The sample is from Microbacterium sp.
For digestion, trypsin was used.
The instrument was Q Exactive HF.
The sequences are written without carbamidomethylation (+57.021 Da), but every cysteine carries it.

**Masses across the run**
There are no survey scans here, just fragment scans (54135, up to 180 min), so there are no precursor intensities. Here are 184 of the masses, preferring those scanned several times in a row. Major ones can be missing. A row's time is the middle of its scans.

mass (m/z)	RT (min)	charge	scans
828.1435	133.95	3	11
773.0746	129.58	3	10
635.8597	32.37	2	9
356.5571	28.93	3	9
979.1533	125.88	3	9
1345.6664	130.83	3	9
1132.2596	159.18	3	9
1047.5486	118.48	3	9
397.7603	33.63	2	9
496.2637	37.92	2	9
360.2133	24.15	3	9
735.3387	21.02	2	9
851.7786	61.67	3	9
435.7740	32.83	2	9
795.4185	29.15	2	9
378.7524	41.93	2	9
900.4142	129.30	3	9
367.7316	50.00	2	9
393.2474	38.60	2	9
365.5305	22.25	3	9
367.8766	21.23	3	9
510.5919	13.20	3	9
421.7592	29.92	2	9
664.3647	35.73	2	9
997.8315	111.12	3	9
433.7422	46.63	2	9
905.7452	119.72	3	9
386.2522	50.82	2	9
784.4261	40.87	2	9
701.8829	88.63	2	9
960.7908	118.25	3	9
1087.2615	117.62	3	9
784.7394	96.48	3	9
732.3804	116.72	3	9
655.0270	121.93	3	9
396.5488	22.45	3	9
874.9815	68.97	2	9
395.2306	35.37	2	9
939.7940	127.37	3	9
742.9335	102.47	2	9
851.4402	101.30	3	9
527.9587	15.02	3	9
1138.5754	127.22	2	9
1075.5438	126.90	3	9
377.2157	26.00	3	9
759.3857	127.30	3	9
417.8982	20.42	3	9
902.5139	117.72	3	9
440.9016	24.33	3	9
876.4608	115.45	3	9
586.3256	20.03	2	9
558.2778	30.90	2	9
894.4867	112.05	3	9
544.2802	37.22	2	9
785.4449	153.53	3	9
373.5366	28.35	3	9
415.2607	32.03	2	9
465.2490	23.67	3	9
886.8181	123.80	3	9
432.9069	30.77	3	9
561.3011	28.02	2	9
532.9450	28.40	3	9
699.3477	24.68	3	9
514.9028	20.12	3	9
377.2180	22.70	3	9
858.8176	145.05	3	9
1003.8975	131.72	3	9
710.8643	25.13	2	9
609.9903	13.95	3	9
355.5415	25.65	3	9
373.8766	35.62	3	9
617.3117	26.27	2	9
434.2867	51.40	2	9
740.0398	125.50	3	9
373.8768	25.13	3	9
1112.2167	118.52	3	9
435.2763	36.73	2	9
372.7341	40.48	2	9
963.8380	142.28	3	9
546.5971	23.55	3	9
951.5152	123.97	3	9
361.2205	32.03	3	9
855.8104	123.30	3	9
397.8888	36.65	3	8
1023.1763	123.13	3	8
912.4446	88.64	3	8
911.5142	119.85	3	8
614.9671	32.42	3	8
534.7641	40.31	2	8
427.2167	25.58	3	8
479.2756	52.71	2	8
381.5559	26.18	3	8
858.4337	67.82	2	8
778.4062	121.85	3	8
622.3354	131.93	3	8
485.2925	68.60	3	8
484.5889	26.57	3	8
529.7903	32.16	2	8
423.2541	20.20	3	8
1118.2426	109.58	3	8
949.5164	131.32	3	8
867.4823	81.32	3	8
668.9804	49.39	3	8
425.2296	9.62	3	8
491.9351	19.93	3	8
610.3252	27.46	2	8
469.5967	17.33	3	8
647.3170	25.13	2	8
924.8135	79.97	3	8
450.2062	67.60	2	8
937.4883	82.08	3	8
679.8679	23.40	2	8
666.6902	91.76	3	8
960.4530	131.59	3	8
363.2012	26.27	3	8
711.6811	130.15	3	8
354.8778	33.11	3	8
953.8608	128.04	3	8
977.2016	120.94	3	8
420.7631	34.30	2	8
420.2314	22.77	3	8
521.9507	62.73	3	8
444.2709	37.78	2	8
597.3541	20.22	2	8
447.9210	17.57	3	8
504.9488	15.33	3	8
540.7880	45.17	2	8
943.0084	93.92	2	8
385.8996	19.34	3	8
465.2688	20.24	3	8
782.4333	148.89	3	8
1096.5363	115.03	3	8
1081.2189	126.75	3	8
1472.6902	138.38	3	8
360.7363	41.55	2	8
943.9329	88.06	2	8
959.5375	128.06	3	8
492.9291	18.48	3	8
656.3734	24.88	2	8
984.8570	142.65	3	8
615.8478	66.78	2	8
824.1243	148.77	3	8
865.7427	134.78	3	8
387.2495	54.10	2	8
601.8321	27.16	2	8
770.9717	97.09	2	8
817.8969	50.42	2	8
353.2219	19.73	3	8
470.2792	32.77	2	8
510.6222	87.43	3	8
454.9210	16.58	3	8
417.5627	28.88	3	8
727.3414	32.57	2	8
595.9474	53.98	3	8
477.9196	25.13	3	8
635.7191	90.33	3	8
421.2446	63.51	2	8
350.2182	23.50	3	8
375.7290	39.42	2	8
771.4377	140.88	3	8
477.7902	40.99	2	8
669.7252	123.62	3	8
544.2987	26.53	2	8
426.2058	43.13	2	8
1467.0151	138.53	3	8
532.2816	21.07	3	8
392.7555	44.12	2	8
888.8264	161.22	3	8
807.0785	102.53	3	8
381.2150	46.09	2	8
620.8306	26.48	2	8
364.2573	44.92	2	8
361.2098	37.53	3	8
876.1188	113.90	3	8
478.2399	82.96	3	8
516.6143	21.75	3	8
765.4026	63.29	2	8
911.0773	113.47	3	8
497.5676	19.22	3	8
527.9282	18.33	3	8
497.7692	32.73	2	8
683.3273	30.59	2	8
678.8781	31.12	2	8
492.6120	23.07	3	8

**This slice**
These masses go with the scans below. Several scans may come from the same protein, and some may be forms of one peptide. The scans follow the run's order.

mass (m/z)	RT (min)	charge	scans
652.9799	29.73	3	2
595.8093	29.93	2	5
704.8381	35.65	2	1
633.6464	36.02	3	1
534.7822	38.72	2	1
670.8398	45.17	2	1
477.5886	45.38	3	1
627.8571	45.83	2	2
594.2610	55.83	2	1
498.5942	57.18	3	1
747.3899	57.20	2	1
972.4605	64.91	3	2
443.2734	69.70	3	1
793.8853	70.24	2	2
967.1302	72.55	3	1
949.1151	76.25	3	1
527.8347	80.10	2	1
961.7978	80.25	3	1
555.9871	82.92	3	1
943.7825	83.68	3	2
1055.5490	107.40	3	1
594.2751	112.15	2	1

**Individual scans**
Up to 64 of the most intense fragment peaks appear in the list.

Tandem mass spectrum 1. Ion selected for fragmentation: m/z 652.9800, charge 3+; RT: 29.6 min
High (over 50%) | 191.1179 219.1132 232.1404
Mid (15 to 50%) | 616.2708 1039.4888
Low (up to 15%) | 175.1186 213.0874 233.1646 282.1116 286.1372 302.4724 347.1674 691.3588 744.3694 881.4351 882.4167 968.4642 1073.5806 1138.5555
Best match: AFLGDSPMVASHKGPDDGR
Probability: 99%
From: Histidine ammonia-lyase (hutH, A0AAJ6ANP9, Microbacterium maritypicum)
Explained peaks: y1 (175.1186), a2 (191.1179), internal PD (213.0874), b2 (219.1132), y2 (232.1404), y3 (347.1674), y6 (616.2708), y7 (744.3694), y8 (881.4351), y9 (968.4642), y10 (1039.4888), y11 (1138.5555)

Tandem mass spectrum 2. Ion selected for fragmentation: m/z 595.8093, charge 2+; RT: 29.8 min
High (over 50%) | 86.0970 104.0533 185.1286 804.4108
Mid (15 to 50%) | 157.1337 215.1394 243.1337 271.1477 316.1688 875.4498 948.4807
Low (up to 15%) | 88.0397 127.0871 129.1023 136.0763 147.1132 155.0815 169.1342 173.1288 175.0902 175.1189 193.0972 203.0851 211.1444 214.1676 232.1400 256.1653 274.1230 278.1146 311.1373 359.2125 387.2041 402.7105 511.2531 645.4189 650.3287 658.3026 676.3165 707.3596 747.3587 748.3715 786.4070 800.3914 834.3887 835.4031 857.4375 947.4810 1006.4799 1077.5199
Best match: LAMAPGSSSLEK
Probability: 99%
From: SDR family NAD(P)-dependent oxidoreductase (F6W70_11060, A0AAD3X088, Microbacterium maritypicum)
Explained peaks: imm(L/I) (86.0970), imm(M) (104.0533), internal PG-CO (127.0871), y1-H2O (129.1023), y1 (147.1132), internal PG (155.0815), a2 (157.1337), internal AM-CO (175.0902), b2 (185.1286), internal AM (203.0851), internal LE-CO (215.1394), internal LE (243.1337), internal AMA (274.1230), b3 (316.1688), a4 (359.2125), b4 (387.2041), y8²⁺ (402.7105), y6 (650.3287), y7 (707.3596), y8-H2O (786.4070), y8 (804.4108), y9-H2O (857.4375), y9 (875.4498), y10 (1006.4799), y11 (1077.5199)

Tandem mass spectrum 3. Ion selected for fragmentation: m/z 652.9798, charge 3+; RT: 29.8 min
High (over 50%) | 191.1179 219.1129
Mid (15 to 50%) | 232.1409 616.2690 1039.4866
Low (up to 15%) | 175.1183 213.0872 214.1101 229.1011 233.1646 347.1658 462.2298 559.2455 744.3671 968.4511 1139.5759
The same precursor as scan 1 and at about the same time. Recurring here: that scan's b2, y1, y2, y3, y6, y7, y9 and y10.
Best match: AFLGDSPMVASHKGPDDGR
Probability: 99%
From: Histidine ammonia-lyase (hutH, A0AAJ6ANP9, Microbacterium maritypicum)
Explained peaks: y1 (175.1183), a2 (191.1179), internal PD (213.0872), b2 (219.1129), internal PM (229.1011), y2 (232.1409), y3 (347.1658), y5 (559.2455), y6 (616.2690), y7 (744.3671), y9 (968.4511), y10 (1039.4866)

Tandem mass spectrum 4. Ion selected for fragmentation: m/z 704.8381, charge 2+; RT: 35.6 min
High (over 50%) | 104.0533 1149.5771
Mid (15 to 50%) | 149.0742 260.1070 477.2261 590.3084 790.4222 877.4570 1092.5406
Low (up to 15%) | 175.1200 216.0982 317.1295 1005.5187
Best match: MQGSQSSIIGNMR
Probability: 99%
Explained peaks: imm(M) (104.0533), y1 (175.1200), internal SQ (216.0982), b2 (260.1070), b3 (317.1295), y4 (477.2261), y5 (590.3084), y7 (790.4222), y8 (877.4570), y9 (1005.5187), y10 (1092.5406), y11 (1149.5771)

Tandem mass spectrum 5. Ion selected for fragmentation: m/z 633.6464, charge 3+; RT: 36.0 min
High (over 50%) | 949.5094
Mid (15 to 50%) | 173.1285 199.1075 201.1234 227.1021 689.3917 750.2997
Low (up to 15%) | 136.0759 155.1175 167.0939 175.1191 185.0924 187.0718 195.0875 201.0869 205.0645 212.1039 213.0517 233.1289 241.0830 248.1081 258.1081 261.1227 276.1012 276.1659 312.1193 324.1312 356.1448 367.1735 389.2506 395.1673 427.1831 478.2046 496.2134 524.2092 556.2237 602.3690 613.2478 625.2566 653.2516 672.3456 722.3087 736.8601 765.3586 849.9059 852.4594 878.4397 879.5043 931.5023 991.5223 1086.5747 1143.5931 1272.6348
Best match: LSPEEAEGHPYSNVITR
Probability: 99%
From: Serine/threonine protein phosphatase (MLI01_13900, A0A4Y4B3U9, Microbacterium maritypicum)
Explained peaks: imm(Y) (136.0759), internal GH-CO (167.0939), a2 (173.1285), y1 (175.1191), internal SP (185.0924), internal EG (187.0718), internal GH (195.0875), internal PE-CO (199.1075), internal EA (201.0869), b2 (201.1234), internal PE (227.1021), internal PY-CO (233.1289), internal AEG (258.1081), internal PY (261.1227), y2 (276.1659), internal EGH (324.1312), internal PEE (356.1448), y3 (389.2506), internal AEGH (395.1673), internal PEEA (427.1831), internal PEEAE (556.2237), y5 (602.3690), internal PEEAEG (613.2478), y12²⁺ (672.3456), y6 (689.3917), y13²⁺ (736.8601), y15²⁺ (849.9059), y7 (852.4594), y8-H2O (931.5023), y8 (949.5094), y9 (1086.5747), y10 (1143.5931), y11 (1272.6348)

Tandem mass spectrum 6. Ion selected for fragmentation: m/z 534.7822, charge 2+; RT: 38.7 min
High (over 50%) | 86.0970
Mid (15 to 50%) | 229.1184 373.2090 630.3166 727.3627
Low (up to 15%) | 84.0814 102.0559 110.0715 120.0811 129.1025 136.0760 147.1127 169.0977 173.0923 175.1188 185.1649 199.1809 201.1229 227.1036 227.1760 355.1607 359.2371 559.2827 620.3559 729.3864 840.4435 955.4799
Best match: IDLPAADPEK
Probability: 99%
From: Elongation factor 4 (lepA, A0AAJ5VDQ4, Microbacterium maritypicum)
Explained peaks: imm(K-NH3) (84.0814), imm(L/I) (86.0970), imm(E) (102.0559), y1-H2O (129.1025), y1 (147.1127), internal PA (169.0977), a2 (201.1229), internal PE (227.1036), b2 (229.1184), internal PAAD (355.1607), y3 (373.2090), y5 (559.2827), y6 (630.3166), y7 (727.3627), y8 (840.4435), y9 (955.4799)

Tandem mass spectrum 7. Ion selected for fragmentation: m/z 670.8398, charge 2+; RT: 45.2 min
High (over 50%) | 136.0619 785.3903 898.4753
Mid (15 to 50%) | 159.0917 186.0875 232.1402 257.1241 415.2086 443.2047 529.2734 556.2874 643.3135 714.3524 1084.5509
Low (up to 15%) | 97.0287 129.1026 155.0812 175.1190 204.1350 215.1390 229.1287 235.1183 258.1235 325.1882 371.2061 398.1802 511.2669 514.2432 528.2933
Best match: AGGAWLAANPAEGR
Probability: 99%
Explained peaks: imm(W) (159.0917), y1 (175.1190), b3 (186.0875), a4 (229.1287), y2 (232.1402), b4 (257.1241), internal AW (258.1235), internal AWL (371.2061), a5 (415.2086), b5 (443.2047), y5-H2O (511.2669), a6 (528.2933), y5 (529.2734), b6 (556.2874), y6 (643.3135), y7 (714.3524), y8 (785.3903), y9 (898.4753), y10 (1084.5509)

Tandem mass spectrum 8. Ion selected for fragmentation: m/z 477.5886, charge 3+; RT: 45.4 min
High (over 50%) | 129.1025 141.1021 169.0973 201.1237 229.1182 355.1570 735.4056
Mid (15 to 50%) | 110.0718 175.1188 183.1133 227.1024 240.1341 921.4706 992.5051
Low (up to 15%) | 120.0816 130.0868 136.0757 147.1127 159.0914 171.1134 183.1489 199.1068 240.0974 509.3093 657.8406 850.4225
Against scan 6, the neutral mass is about 362.19 Da heavier. Recurring here: scan 6's b2 and y1. Moved by the same mass: scan 6's y3 to 735.4056 (y6 here), y5 to 921.4706 (y8 here), y6 to 992.5051 (y9 here).
Best match: IDLPAADPEKYAK
Probability: 99%
From: Elongation factor 4 (lepA, A0AAJ5VDQ4, Microbacterium maritypicum)
Explained peaks: y1-H2O (129.1025), y1-NH3 (130.0868), imm(Y) (136.0757), internal PA-CO (141.1021), y1 (147.1127), internal PA (169.0973), internal PE-CO (199.1068), a2 (201.1237), internal PE (227.1024), b2 (229.1182), internal PAA (240.1341), y4 (509.3093), y6 (735.4056), y7 (850.4225), y8 (921.4706), y9 (992.5051)

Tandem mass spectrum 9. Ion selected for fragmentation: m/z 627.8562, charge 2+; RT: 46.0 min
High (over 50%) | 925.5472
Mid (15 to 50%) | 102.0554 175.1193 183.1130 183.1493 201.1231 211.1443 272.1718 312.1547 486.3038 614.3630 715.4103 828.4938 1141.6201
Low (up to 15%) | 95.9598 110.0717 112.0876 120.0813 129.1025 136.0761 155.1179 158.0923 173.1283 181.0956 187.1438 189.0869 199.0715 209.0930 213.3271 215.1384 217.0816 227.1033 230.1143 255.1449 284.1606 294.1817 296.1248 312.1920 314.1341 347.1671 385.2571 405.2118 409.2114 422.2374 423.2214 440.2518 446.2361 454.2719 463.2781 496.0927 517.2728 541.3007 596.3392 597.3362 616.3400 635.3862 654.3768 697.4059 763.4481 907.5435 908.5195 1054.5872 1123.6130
Best match: ISEPLTQTLPR
Probability: 99%
Explained peaks: imm(E) (102.0554), imm(R-NH3) (112.0876), y1-NH3 (158.0923), a2 (173.1283), y1 (175.1193), b2-H2O (183.1130), internal PL-CO (183.1493), internal LT-CO (187.1438), internal SE-CO (189.0869), internal SE-H2O (199.0715), b2 (201.1231), internal EP-H2O (209.0930), internal PL (211.1443), internal LT (215.1384), internal SE (217.0816), internal EP (227.1033), internal TQ (230.1143), y2-NH3 (255.1449), y2 (272.1718), internal PLT-H2O (294.1817), internal SEP-H2O (296.1248), b3-H2O (312.1547), internal PLT (312.1920), internal SEP (314.1341), y3 (385.2571), b4-H2O (409.2114), internal PLTQ (440.2518), y8-H2O²⁺ (454.2719), y8²⁺ (463.2781), y4 (486.3038), internal PLTQT (541.3007), y5-NH3 (597.3362), y5 (614.3630), y6-H2O (697.4059), y6 (715.4103), y7 (828.4938), y8-H2O (907.5435), y8-NH3 (908.5195), y8 (925.5472), y9 (1054.5872), y10-H2O (1123.6130), y10 (1141.6201)

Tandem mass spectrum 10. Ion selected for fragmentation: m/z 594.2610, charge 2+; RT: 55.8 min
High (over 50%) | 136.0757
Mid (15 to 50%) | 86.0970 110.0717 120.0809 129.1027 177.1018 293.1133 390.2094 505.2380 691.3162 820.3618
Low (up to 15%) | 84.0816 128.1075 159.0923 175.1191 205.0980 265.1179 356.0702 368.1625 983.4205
Best match: GFYEWDASGR
Probability: 99%
Explained peaks: imm(F) (120.0809), imm(Y) (136.0757), imm(W) (159.0923), y1 (175.1191), a2 (177.1018), b2 (205.0980), internal YE-CO (265.1179), internal YE (293.1133), b3 (368.1625), y4 (390.2094), y5 (505.2380), y6 (691.3162), y7 (820.3618), y8 (983.4205)

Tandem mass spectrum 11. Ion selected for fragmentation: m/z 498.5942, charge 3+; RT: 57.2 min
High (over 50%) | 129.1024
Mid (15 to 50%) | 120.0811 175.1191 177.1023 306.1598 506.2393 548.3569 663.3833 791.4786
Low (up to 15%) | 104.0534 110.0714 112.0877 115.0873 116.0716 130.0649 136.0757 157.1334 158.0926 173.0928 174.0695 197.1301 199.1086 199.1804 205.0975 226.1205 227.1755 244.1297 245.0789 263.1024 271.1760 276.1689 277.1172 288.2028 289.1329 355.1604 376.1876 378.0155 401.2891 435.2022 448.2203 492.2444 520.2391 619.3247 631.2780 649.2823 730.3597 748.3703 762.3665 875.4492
Best match: LIKDEFEIAEMR
Probability: 99%
Explained peaks: imm(M) (104.0534), imm(R-NH3) (112.0877), imm(F) (120.0811), y1-NH3 (158.0926), y1 (175.1191), a2 (199.1804), b2 (227.1755), y2-NH3 (289.1329), y2 (306.1598), y3 (435.2022), y7²⁺ (448.2203), y4 (506.2393), internal KDEF (520.2391), y5 (619.3247), y6-H2O (730.3597), y6 (748.3703), b7 (875.4492)
Probably co-isolated: GFKDFLLR [z=2] - b2 (205.0975), y2 (288.2028), y3 (401.2891), y4 (548.3569), y5 (663.3833), y6 (791.4786)

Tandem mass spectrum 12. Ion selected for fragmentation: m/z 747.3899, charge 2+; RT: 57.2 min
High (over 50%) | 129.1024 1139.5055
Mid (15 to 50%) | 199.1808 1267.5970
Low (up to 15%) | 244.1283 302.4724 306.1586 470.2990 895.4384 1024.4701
Best match: LIKDEFEIAEMR
Probability: 90%
Explained peaks: a2 (199.1808), internal KD (244.1283), y2 (306.1586), b4 (470.2990), y7 (895.4384), y8 (1024.4701), y9 (1139.5055), y10 (1267.5970)

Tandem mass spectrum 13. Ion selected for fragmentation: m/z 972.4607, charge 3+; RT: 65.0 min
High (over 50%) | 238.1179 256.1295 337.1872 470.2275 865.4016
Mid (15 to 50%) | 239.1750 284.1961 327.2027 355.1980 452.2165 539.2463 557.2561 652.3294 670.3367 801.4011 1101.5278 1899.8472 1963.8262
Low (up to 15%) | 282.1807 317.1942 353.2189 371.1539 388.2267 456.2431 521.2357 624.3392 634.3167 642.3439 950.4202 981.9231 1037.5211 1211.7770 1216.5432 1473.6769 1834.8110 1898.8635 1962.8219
Best match: LAVPASVDSIPSSAM(+15.99)QEDHVSM(+15.99)GWAAAR
Probability: 90%
From: Histidine ammonia-lyase (hutH, A0AAJ6ANP9, Microbacterium maritypicum)
Explained peaks: b3 (284.1961), y3 (317.1942), y4 (388.2267), y8-CH4SO (801.4011), y8 (865.4016), y18²⁺ (981.9231), y10-CH4SO (1037.5211), y10 (1101.5278), y11 (1216.5432), y13 (1473.6769), y18 (1962.8219)

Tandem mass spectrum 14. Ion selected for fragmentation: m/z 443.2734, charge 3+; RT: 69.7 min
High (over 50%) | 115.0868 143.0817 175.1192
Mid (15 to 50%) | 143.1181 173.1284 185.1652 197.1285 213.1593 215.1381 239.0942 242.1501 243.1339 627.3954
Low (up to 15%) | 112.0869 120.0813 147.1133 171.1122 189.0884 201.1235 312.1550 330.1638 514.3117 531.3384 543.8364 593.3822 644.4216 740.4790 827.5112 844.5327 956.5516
Best match: AAVLESLLSIRR
Probability: 99%
Explained peaks: imm(R-NH3) (112.0869), a2 (115.0868), b2 (143.0817), internal AV-CO (143.1181), internal AV (171.1122), internal SL-CO (173.1284), y1 (175.1192), internal VL-CO (185.1652), internal SL (201.1235), internal VL (213.1593), internal LE-CO (215.1381), b3 (242.1501), internal LE (243.1339), internal LES-H2O (312.1550), internal LES (330.1638), y4-NH3 (514.3117), y4 (531.3384), y9²⁺ (543.8364), y5-NH3 (627.3954), y5 (644.4216), y6-NH3 (740.4790), y7-NH3 (827.5112), y7 (844.5327), y8-NH3 (956.5516)

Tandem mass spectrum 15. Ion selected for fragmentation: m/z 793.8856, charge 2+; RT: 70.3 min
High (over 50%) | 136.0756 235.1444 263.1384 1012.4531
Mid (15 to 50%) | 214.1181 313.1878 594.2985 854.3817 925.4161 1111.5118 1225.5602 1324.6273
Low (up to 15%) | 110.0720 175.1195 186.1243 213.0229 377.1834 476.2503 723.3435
Best match: YVVNVSAMEGQFSR
Probability: 99%
From: SDR family NAD(P)-dependent oxidoreductase (F6W70_11060, A0AAD3X088, Microbacterium maritypicum)
Explained peaks: imm(Y) (136.0756), y1 (175.1195), internal VN-CO (186.1243), internal VN (214.1181), a2 (235.1444), b2 (263.1384), internal VVN (313.1878), b4 (476.2503), y5 (594.2985), y6 (723.3435), y7 (854.3817), y8 (925.4161), y9 (1012.4531), y10 (1111.5118), y11 (1225.5602), y12 (1324.6273)

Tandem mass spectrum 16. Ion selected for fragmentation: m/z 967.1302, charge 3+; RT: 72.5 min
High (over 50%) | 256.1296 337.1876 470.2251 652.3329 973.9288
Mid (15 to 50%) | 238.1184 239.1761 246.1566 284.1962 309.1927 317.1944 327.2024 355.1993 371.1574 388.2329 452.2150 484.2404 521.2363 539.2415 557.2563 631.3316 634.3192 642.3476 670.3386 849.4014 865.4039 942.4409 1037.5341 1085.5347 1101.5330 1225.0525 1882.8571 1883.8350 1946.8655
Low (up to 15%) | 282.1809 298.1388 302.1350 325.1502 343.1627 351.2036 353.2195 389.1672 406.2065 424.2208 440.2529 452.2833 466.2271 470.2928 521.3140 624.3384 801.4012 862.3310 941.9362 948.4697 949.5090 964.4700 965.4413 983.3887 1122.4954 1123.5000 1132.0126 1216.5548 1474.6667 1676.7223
Relative to scan 13, this peptide measures about 15.99 Da lighter. The peaks in common include scan 13's b3, y3, y4, y8, y10 and y11. Moved by the same mass, divided by the ion's charge: scan 13's y18 to 1946.8655, y18²⁺ to 973.9288.
Best match: LAVPASVDSIPSSAMQEDHVSM(+15.99)GWAAAR
Probability: 80%
Could also be: LAVPASVDSIPSSAM(+15.99)QEDHVSMGWAAAR (prob. 10%)
From: Histidine ammonia-lyase (hutH, A0AAJ6ANP9, Microbacterium maritypicum)
Explained peaks (first sequence): internal PAS-H2O (238.1184), y2 (246.1566), internal PAS (256.1296), b3 (284.1962), internal SVD (302.1350), y3 (317.1944), internal PSSA (343.1627), internal VPAS (355.1993), y4 (388.2329), internal SVDS (389.1672), b5 (452.2833), internal PASVD (470.2251), b6-H2O (521.3140), internal PASVDS (557.2563), y6 (631.3316), y8-CH4SO (801.4012), y8 (865.4039), y18-CH4SO²⁺ (941.9362), y9 (964.4700), y18²⁺ (973.9288), y10-CH4SO (1037.5341), y10 (1101.5330), y21-H2O²⁺ (1122.4954), y11 (1216.5548), y18-CH4SO (1882.8571), y18 (1946.8655)

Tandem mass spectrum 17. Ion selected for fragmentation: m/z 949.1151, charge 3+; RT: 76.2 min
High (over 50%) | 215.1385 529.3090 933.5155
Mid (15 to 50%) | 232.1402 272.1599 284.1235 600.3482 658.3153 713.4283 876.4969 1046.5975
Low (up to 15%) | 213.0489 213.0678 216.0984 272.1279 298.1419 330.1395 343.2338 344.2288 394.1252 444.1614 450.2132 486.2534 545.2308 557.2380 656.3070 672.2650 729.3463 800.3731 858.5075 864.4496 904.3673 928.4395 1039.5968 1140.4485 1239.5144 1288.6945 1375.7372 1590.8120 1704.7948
Best match: TLGVDPADCLVFEDSGAGIQAAHAAGM(+15.99)R
Probability: 90%
Explained peaks: b2 (215.1385), internal SGA (216.0984), b3 (272.1599), internal DPA (284.1235), y4 (450.2132), b5 (486.2534), internal PADCL (557.2380), internal PADCLV (656.3070), y6 (658.3153), y7 (729.3463), y8 (800.3731), y9 (928.4395), y17 (1704.7948)

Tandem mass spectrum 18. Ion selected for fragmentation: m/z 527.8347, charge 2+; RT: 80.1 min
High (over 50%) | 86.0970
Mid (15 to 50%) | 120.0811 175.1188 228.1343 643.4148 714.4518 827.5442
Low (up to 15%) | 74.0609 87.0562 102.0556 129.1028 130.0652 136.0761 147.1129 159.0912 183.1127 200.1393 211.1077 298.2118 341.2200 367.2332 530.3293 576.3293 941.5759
Best match: INLALIIER
Probability: 99%
Explained peaks: imm(L/I) (86.0970), imm(N) (87.0562), imm(E) (102.0556), y1 (175.1188), a2 (200.1393), b2-NH3 (211.1077), b2 (228.1343), internal LAL (298.2118), b3 (341.2200), y4 (530.3293), y5 (643.4148), y6 (714.4518), y8 (941.5759)

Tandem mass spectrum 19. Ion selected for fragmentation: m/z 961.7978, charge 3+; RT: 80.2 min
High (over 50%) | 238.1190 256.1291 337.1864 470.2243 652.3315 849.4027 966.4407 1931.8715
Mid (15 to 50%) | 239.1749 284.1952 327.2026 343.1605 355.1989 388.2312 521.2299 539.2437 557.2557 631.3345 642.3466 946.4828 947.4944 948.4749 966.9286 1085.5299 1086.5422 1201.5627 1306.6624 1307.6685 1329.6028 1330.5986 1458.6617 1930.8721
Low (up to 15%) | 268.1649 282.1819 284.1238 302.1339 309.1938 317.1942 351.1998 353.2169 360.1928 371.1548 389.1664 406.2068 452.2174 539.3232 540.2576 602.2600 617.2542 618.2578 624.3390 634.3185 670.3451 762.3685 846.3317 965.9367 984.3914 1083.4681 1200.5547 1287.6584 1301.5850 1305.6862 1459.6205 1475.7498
Compared with scan 13, this peptide measures about 31.99 Da lighter. Shared peaks include scan 13's b3, y3 and y4. Moved by the same mass, divided by the ion's charge: scan 13's y18 to 1930.8721, y18²⁺ to 965.9367.
Best match: LAVPASVDSIPSSAMQEDHVSMGWAAAR
Probability: 90%
From: Histidine ammonia-lyase (hutH, A0AAJ6ANP9, Microbacterium maritypicum)
Explained peaks: internal PAS-H2O (238.1190), internal PAS (256.1291), internal AVP (268.1649), internal SVD-H2O (284.1238), b3 (284.1952), internal SVD (302.1339), y3 (317.1942), internal PSSA (343.1605), internal VPAS (355.1989), y4 (388.2312), internal SVDS (389.1664), internal PASVD (470.2243), b6 (539.3232), internal PASVDS (557.2557), internal PSSAMQ (602.2600), y6 (631.3345), y7 (762.3685), y8 (849.4027), y9 (948.4749), y18²⁺ (965.9367), y10 (1085.5299), y10 iso1 (1086.5422), y11 (1200.5547), y12 (1329.6028), y12 iso1 (1330.5986), y18 (1930.8721), y18 iso1 (1931.8715)

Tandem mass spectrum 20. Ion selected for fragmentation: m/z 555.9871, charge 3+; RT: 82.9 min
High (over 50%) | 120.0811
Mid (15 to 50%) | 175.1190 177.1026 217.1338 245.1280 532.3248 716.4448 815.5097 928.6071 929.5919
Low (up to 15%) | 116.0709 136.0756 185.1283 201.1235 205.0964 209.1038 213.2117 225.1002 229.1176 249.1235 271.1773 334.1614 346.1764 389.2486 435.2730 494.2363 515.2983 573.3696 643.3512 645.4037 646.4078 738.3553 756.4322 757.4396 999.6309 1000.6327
Best match: PFTPSHALVALPFIR
Probability: 99%
From: DUF4184 family protein (PWF71_06005, A0AAJ5VDD3, Microbacterium maritypicum)
Explained peaks: imm(F) (120.0811), y1 (175.1190), internal AL (185.1283), internal HA (209.1038), a2 (217.1338), internal SH (225.1002), b2 (245.1280), internal FT (249.1235), y2-NH3 (271.1773), b6²⁺ (334.1614), b3 (346.1764), y3 (435.2730), y4-NH3 (515.2983), y4 (532.3248), y5 (645.4037), y6 (716.4448), b7 (738.3553), y7 (815.5097), y8 (928.6071), y9 (999.6309), y9 iso1 (1000.6327)

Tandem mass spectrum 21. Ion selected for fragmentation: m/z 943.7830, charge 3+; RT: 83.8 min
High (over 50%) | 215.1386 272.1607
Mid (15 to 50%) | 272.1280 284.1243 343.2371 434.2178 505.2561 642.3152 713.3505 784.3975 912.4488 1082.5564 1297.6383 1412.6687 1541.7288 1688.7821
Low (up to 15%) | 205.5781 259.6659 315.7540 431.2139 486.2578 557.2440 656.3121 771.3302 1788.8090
Relative to scan 17, the neutral mass is about 16.00 Da lighter. Recurring here: that scan's b2, b3 and b5. Moved by the same mass: scan 17's y4 to 434.2178, y6 to 642.3152, y7 to 713.3505, y9 to 912.4488, y17 to 1688.7821.
Best match: TLGVDPADCLVFEDSGAGIQAAHAAGMR
Probability: 99%
Explained peaks: b2 (215.1386), b3 (272.1607), internal DPA (284.1243), y4 (434.2178), b5 (486.2578), y5 (505.2561), y6 (642.3152), internal PADCLV (656.3121), y7 (713.3505), y8 (784.3975), y9 (912.4488), y11 (1082.5564), y14 (1297.6383), y15 (1412.6687), y16 (1541.7288), y17 (1688.7821)

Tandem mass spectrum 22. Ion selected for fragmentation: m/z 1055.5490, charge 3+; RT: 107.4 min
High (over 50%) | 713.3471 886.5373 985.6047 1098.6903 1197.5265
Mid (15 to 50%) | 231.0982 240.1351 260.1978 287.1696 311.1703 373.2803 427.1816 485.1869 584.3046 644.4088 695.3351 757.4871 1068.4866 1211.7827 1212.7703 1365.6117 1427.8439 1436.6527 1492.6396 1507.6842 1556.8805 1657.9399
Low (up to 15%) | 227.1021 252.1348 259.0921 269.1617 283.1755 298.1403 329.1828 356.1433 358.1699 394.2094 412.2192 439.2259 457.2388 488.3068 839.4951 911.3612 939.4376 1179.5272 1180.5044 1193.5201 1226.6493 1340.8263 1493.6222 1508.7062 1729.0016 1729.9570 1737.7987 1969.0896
Best match: KGTPAEEPEEEPAAATESELLVEIRDLLK
Probability: 99%
Explained peaks: internal EP (227.1021), internal TE (231.0982), internal PAA (240.1351), internal EE (259.0921), y2 (260.1978), b3-H2O (269.1617), b3 (287.1696), internal PAE (298.1403), internal PAAA (311.1703), internal EEP (356.1433), y3 (373.2803), internal PAAAT (412.2192), internal PAEE (427.1816), internal EEPE (485.1869), y4 (488.3068), b6 (584.3046), y5 (644.4088), b7-H2O (695.3351), b7 (713.3471), y6 (757.4871), y7 (886.5373), b9 (939.4376), y8 (985.6047), b10 (1068.4866), y9 (1098.6903), b11-H2O (1179.5272), b11-NH3 (1180.5044), b11 (1197.5265), y10 (1211.7827), y22²⁺ (1226.6493), y11 (1340.8263), b13 (1365.6117), y12 (1427.8439), b14 (1436.6527), b15 (1507.6842), y13 (1556.8805), y14 (1657.9399), y15 (1729.0016), b17 (1737.7987)

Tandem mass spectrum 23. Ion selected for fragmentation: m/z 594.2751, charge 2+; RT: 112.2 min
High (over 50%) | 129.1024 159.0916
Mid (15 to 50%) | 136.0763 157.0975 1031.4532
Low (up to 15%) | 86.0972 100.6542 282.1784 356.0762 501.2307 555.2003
Best match: RLPDDWDDR
Probability: 60%
From: DUF4184 family protein (PWF71_06005, A0AAJ5VDD3, Microbacterium maritypicum), if the peptide is right
Explained peaks: imm(L/I) (86.0972), imm(W) (159.0916), y8 (1031.4532)

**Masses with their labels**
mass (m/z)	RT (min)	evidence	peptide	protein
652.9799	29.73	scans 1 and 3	AFLGDSPMVASHKGPDDGR	hutH
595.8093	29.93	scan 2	LAMAPGSSSLEK	SDR family NAD(P)-dependent oxidoreductase (A0AAD3X088)
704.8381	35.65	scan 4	MQGSQSSIIGNMR	-
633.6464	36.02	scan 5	LSPEEAEGHPYSNVITR	Serine/threonine protein phosphatase (A0A4Y4B3U9)
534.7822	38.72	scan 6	IDLPAADPEK	lepA
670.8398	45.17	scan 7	AGGAWLAANPAEGR	-
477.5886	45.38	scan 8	IDLPAADPEKYAK	lepA
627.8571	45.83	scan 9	ISEPLTQTLPR	-
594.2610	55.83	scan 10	GFYEWDASGR	-
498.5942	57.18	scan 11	LIKDEFEIAEMR	-
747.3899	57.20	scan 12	LIKDEFEIAEMR	-
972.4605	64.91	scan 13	LAVPASVDSIPSSAM(+15.99)QEDHVSM(+15.99)GWAAAR	hutH
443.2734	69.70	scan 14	AAVLESLLSIRR	-
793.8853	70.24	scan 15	YVVNVSAMEGQFSR	SDR family NAD(P)-dependent oxidoreductase (A0AAD3X088)
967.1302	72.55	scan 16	LAVPASVDSIPSSAMQEDHVSM(+15.99)GWAAAR (site uncertain)	hutH
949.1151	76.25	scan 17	TLGVDPADCLVFEDSGAGIQAAHAAGM(+15.99)R	-
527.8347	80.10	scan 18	INLALIIER	-
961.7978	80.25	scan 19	LAVPASVDSIPSSAMQEDHVSMGWAAAR	hutH
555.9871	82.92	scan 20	PFTPSHALVALPFIR	DUF4184 family protein (A0AAJ5VDD3)
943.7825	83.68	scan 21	TLGVDPADCLVFEDSGAGIQAAHAAGMR	-
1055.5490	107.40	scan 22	KGTPAEEPEEEPAAATESELLVEIRDLLK	-
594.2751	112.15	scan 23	RLPDDWDDR (uncertain)	DUF4184 family protein (A0AAJ5VDD3), if the peptide is right

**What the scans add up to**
- Scans 1, 3, 13, 16 and 19: 2 peptides of Histidine ammonia-lyase (hutH, A0AAJ6ANP9, Microbacterium maritypicum). These scans cover residues 263-281 and 404-431 of its 513 residues.
- Scans 2 and 15: 2 peptides of SDR family NAD(P)-dependent oxidoreductase (F6W70_11060, A0AAD3X088, Microbacterium maritypicum). These scans cover residues 317-328 and 393-406 of its 506 residues.
- Scans 6 and 8: 2 peptides of Elongation factor 4 (lepA, A0AAJ5VDQ4, Microbacterium maritypicum). These scans cover residues 147-159 of its 617 residues.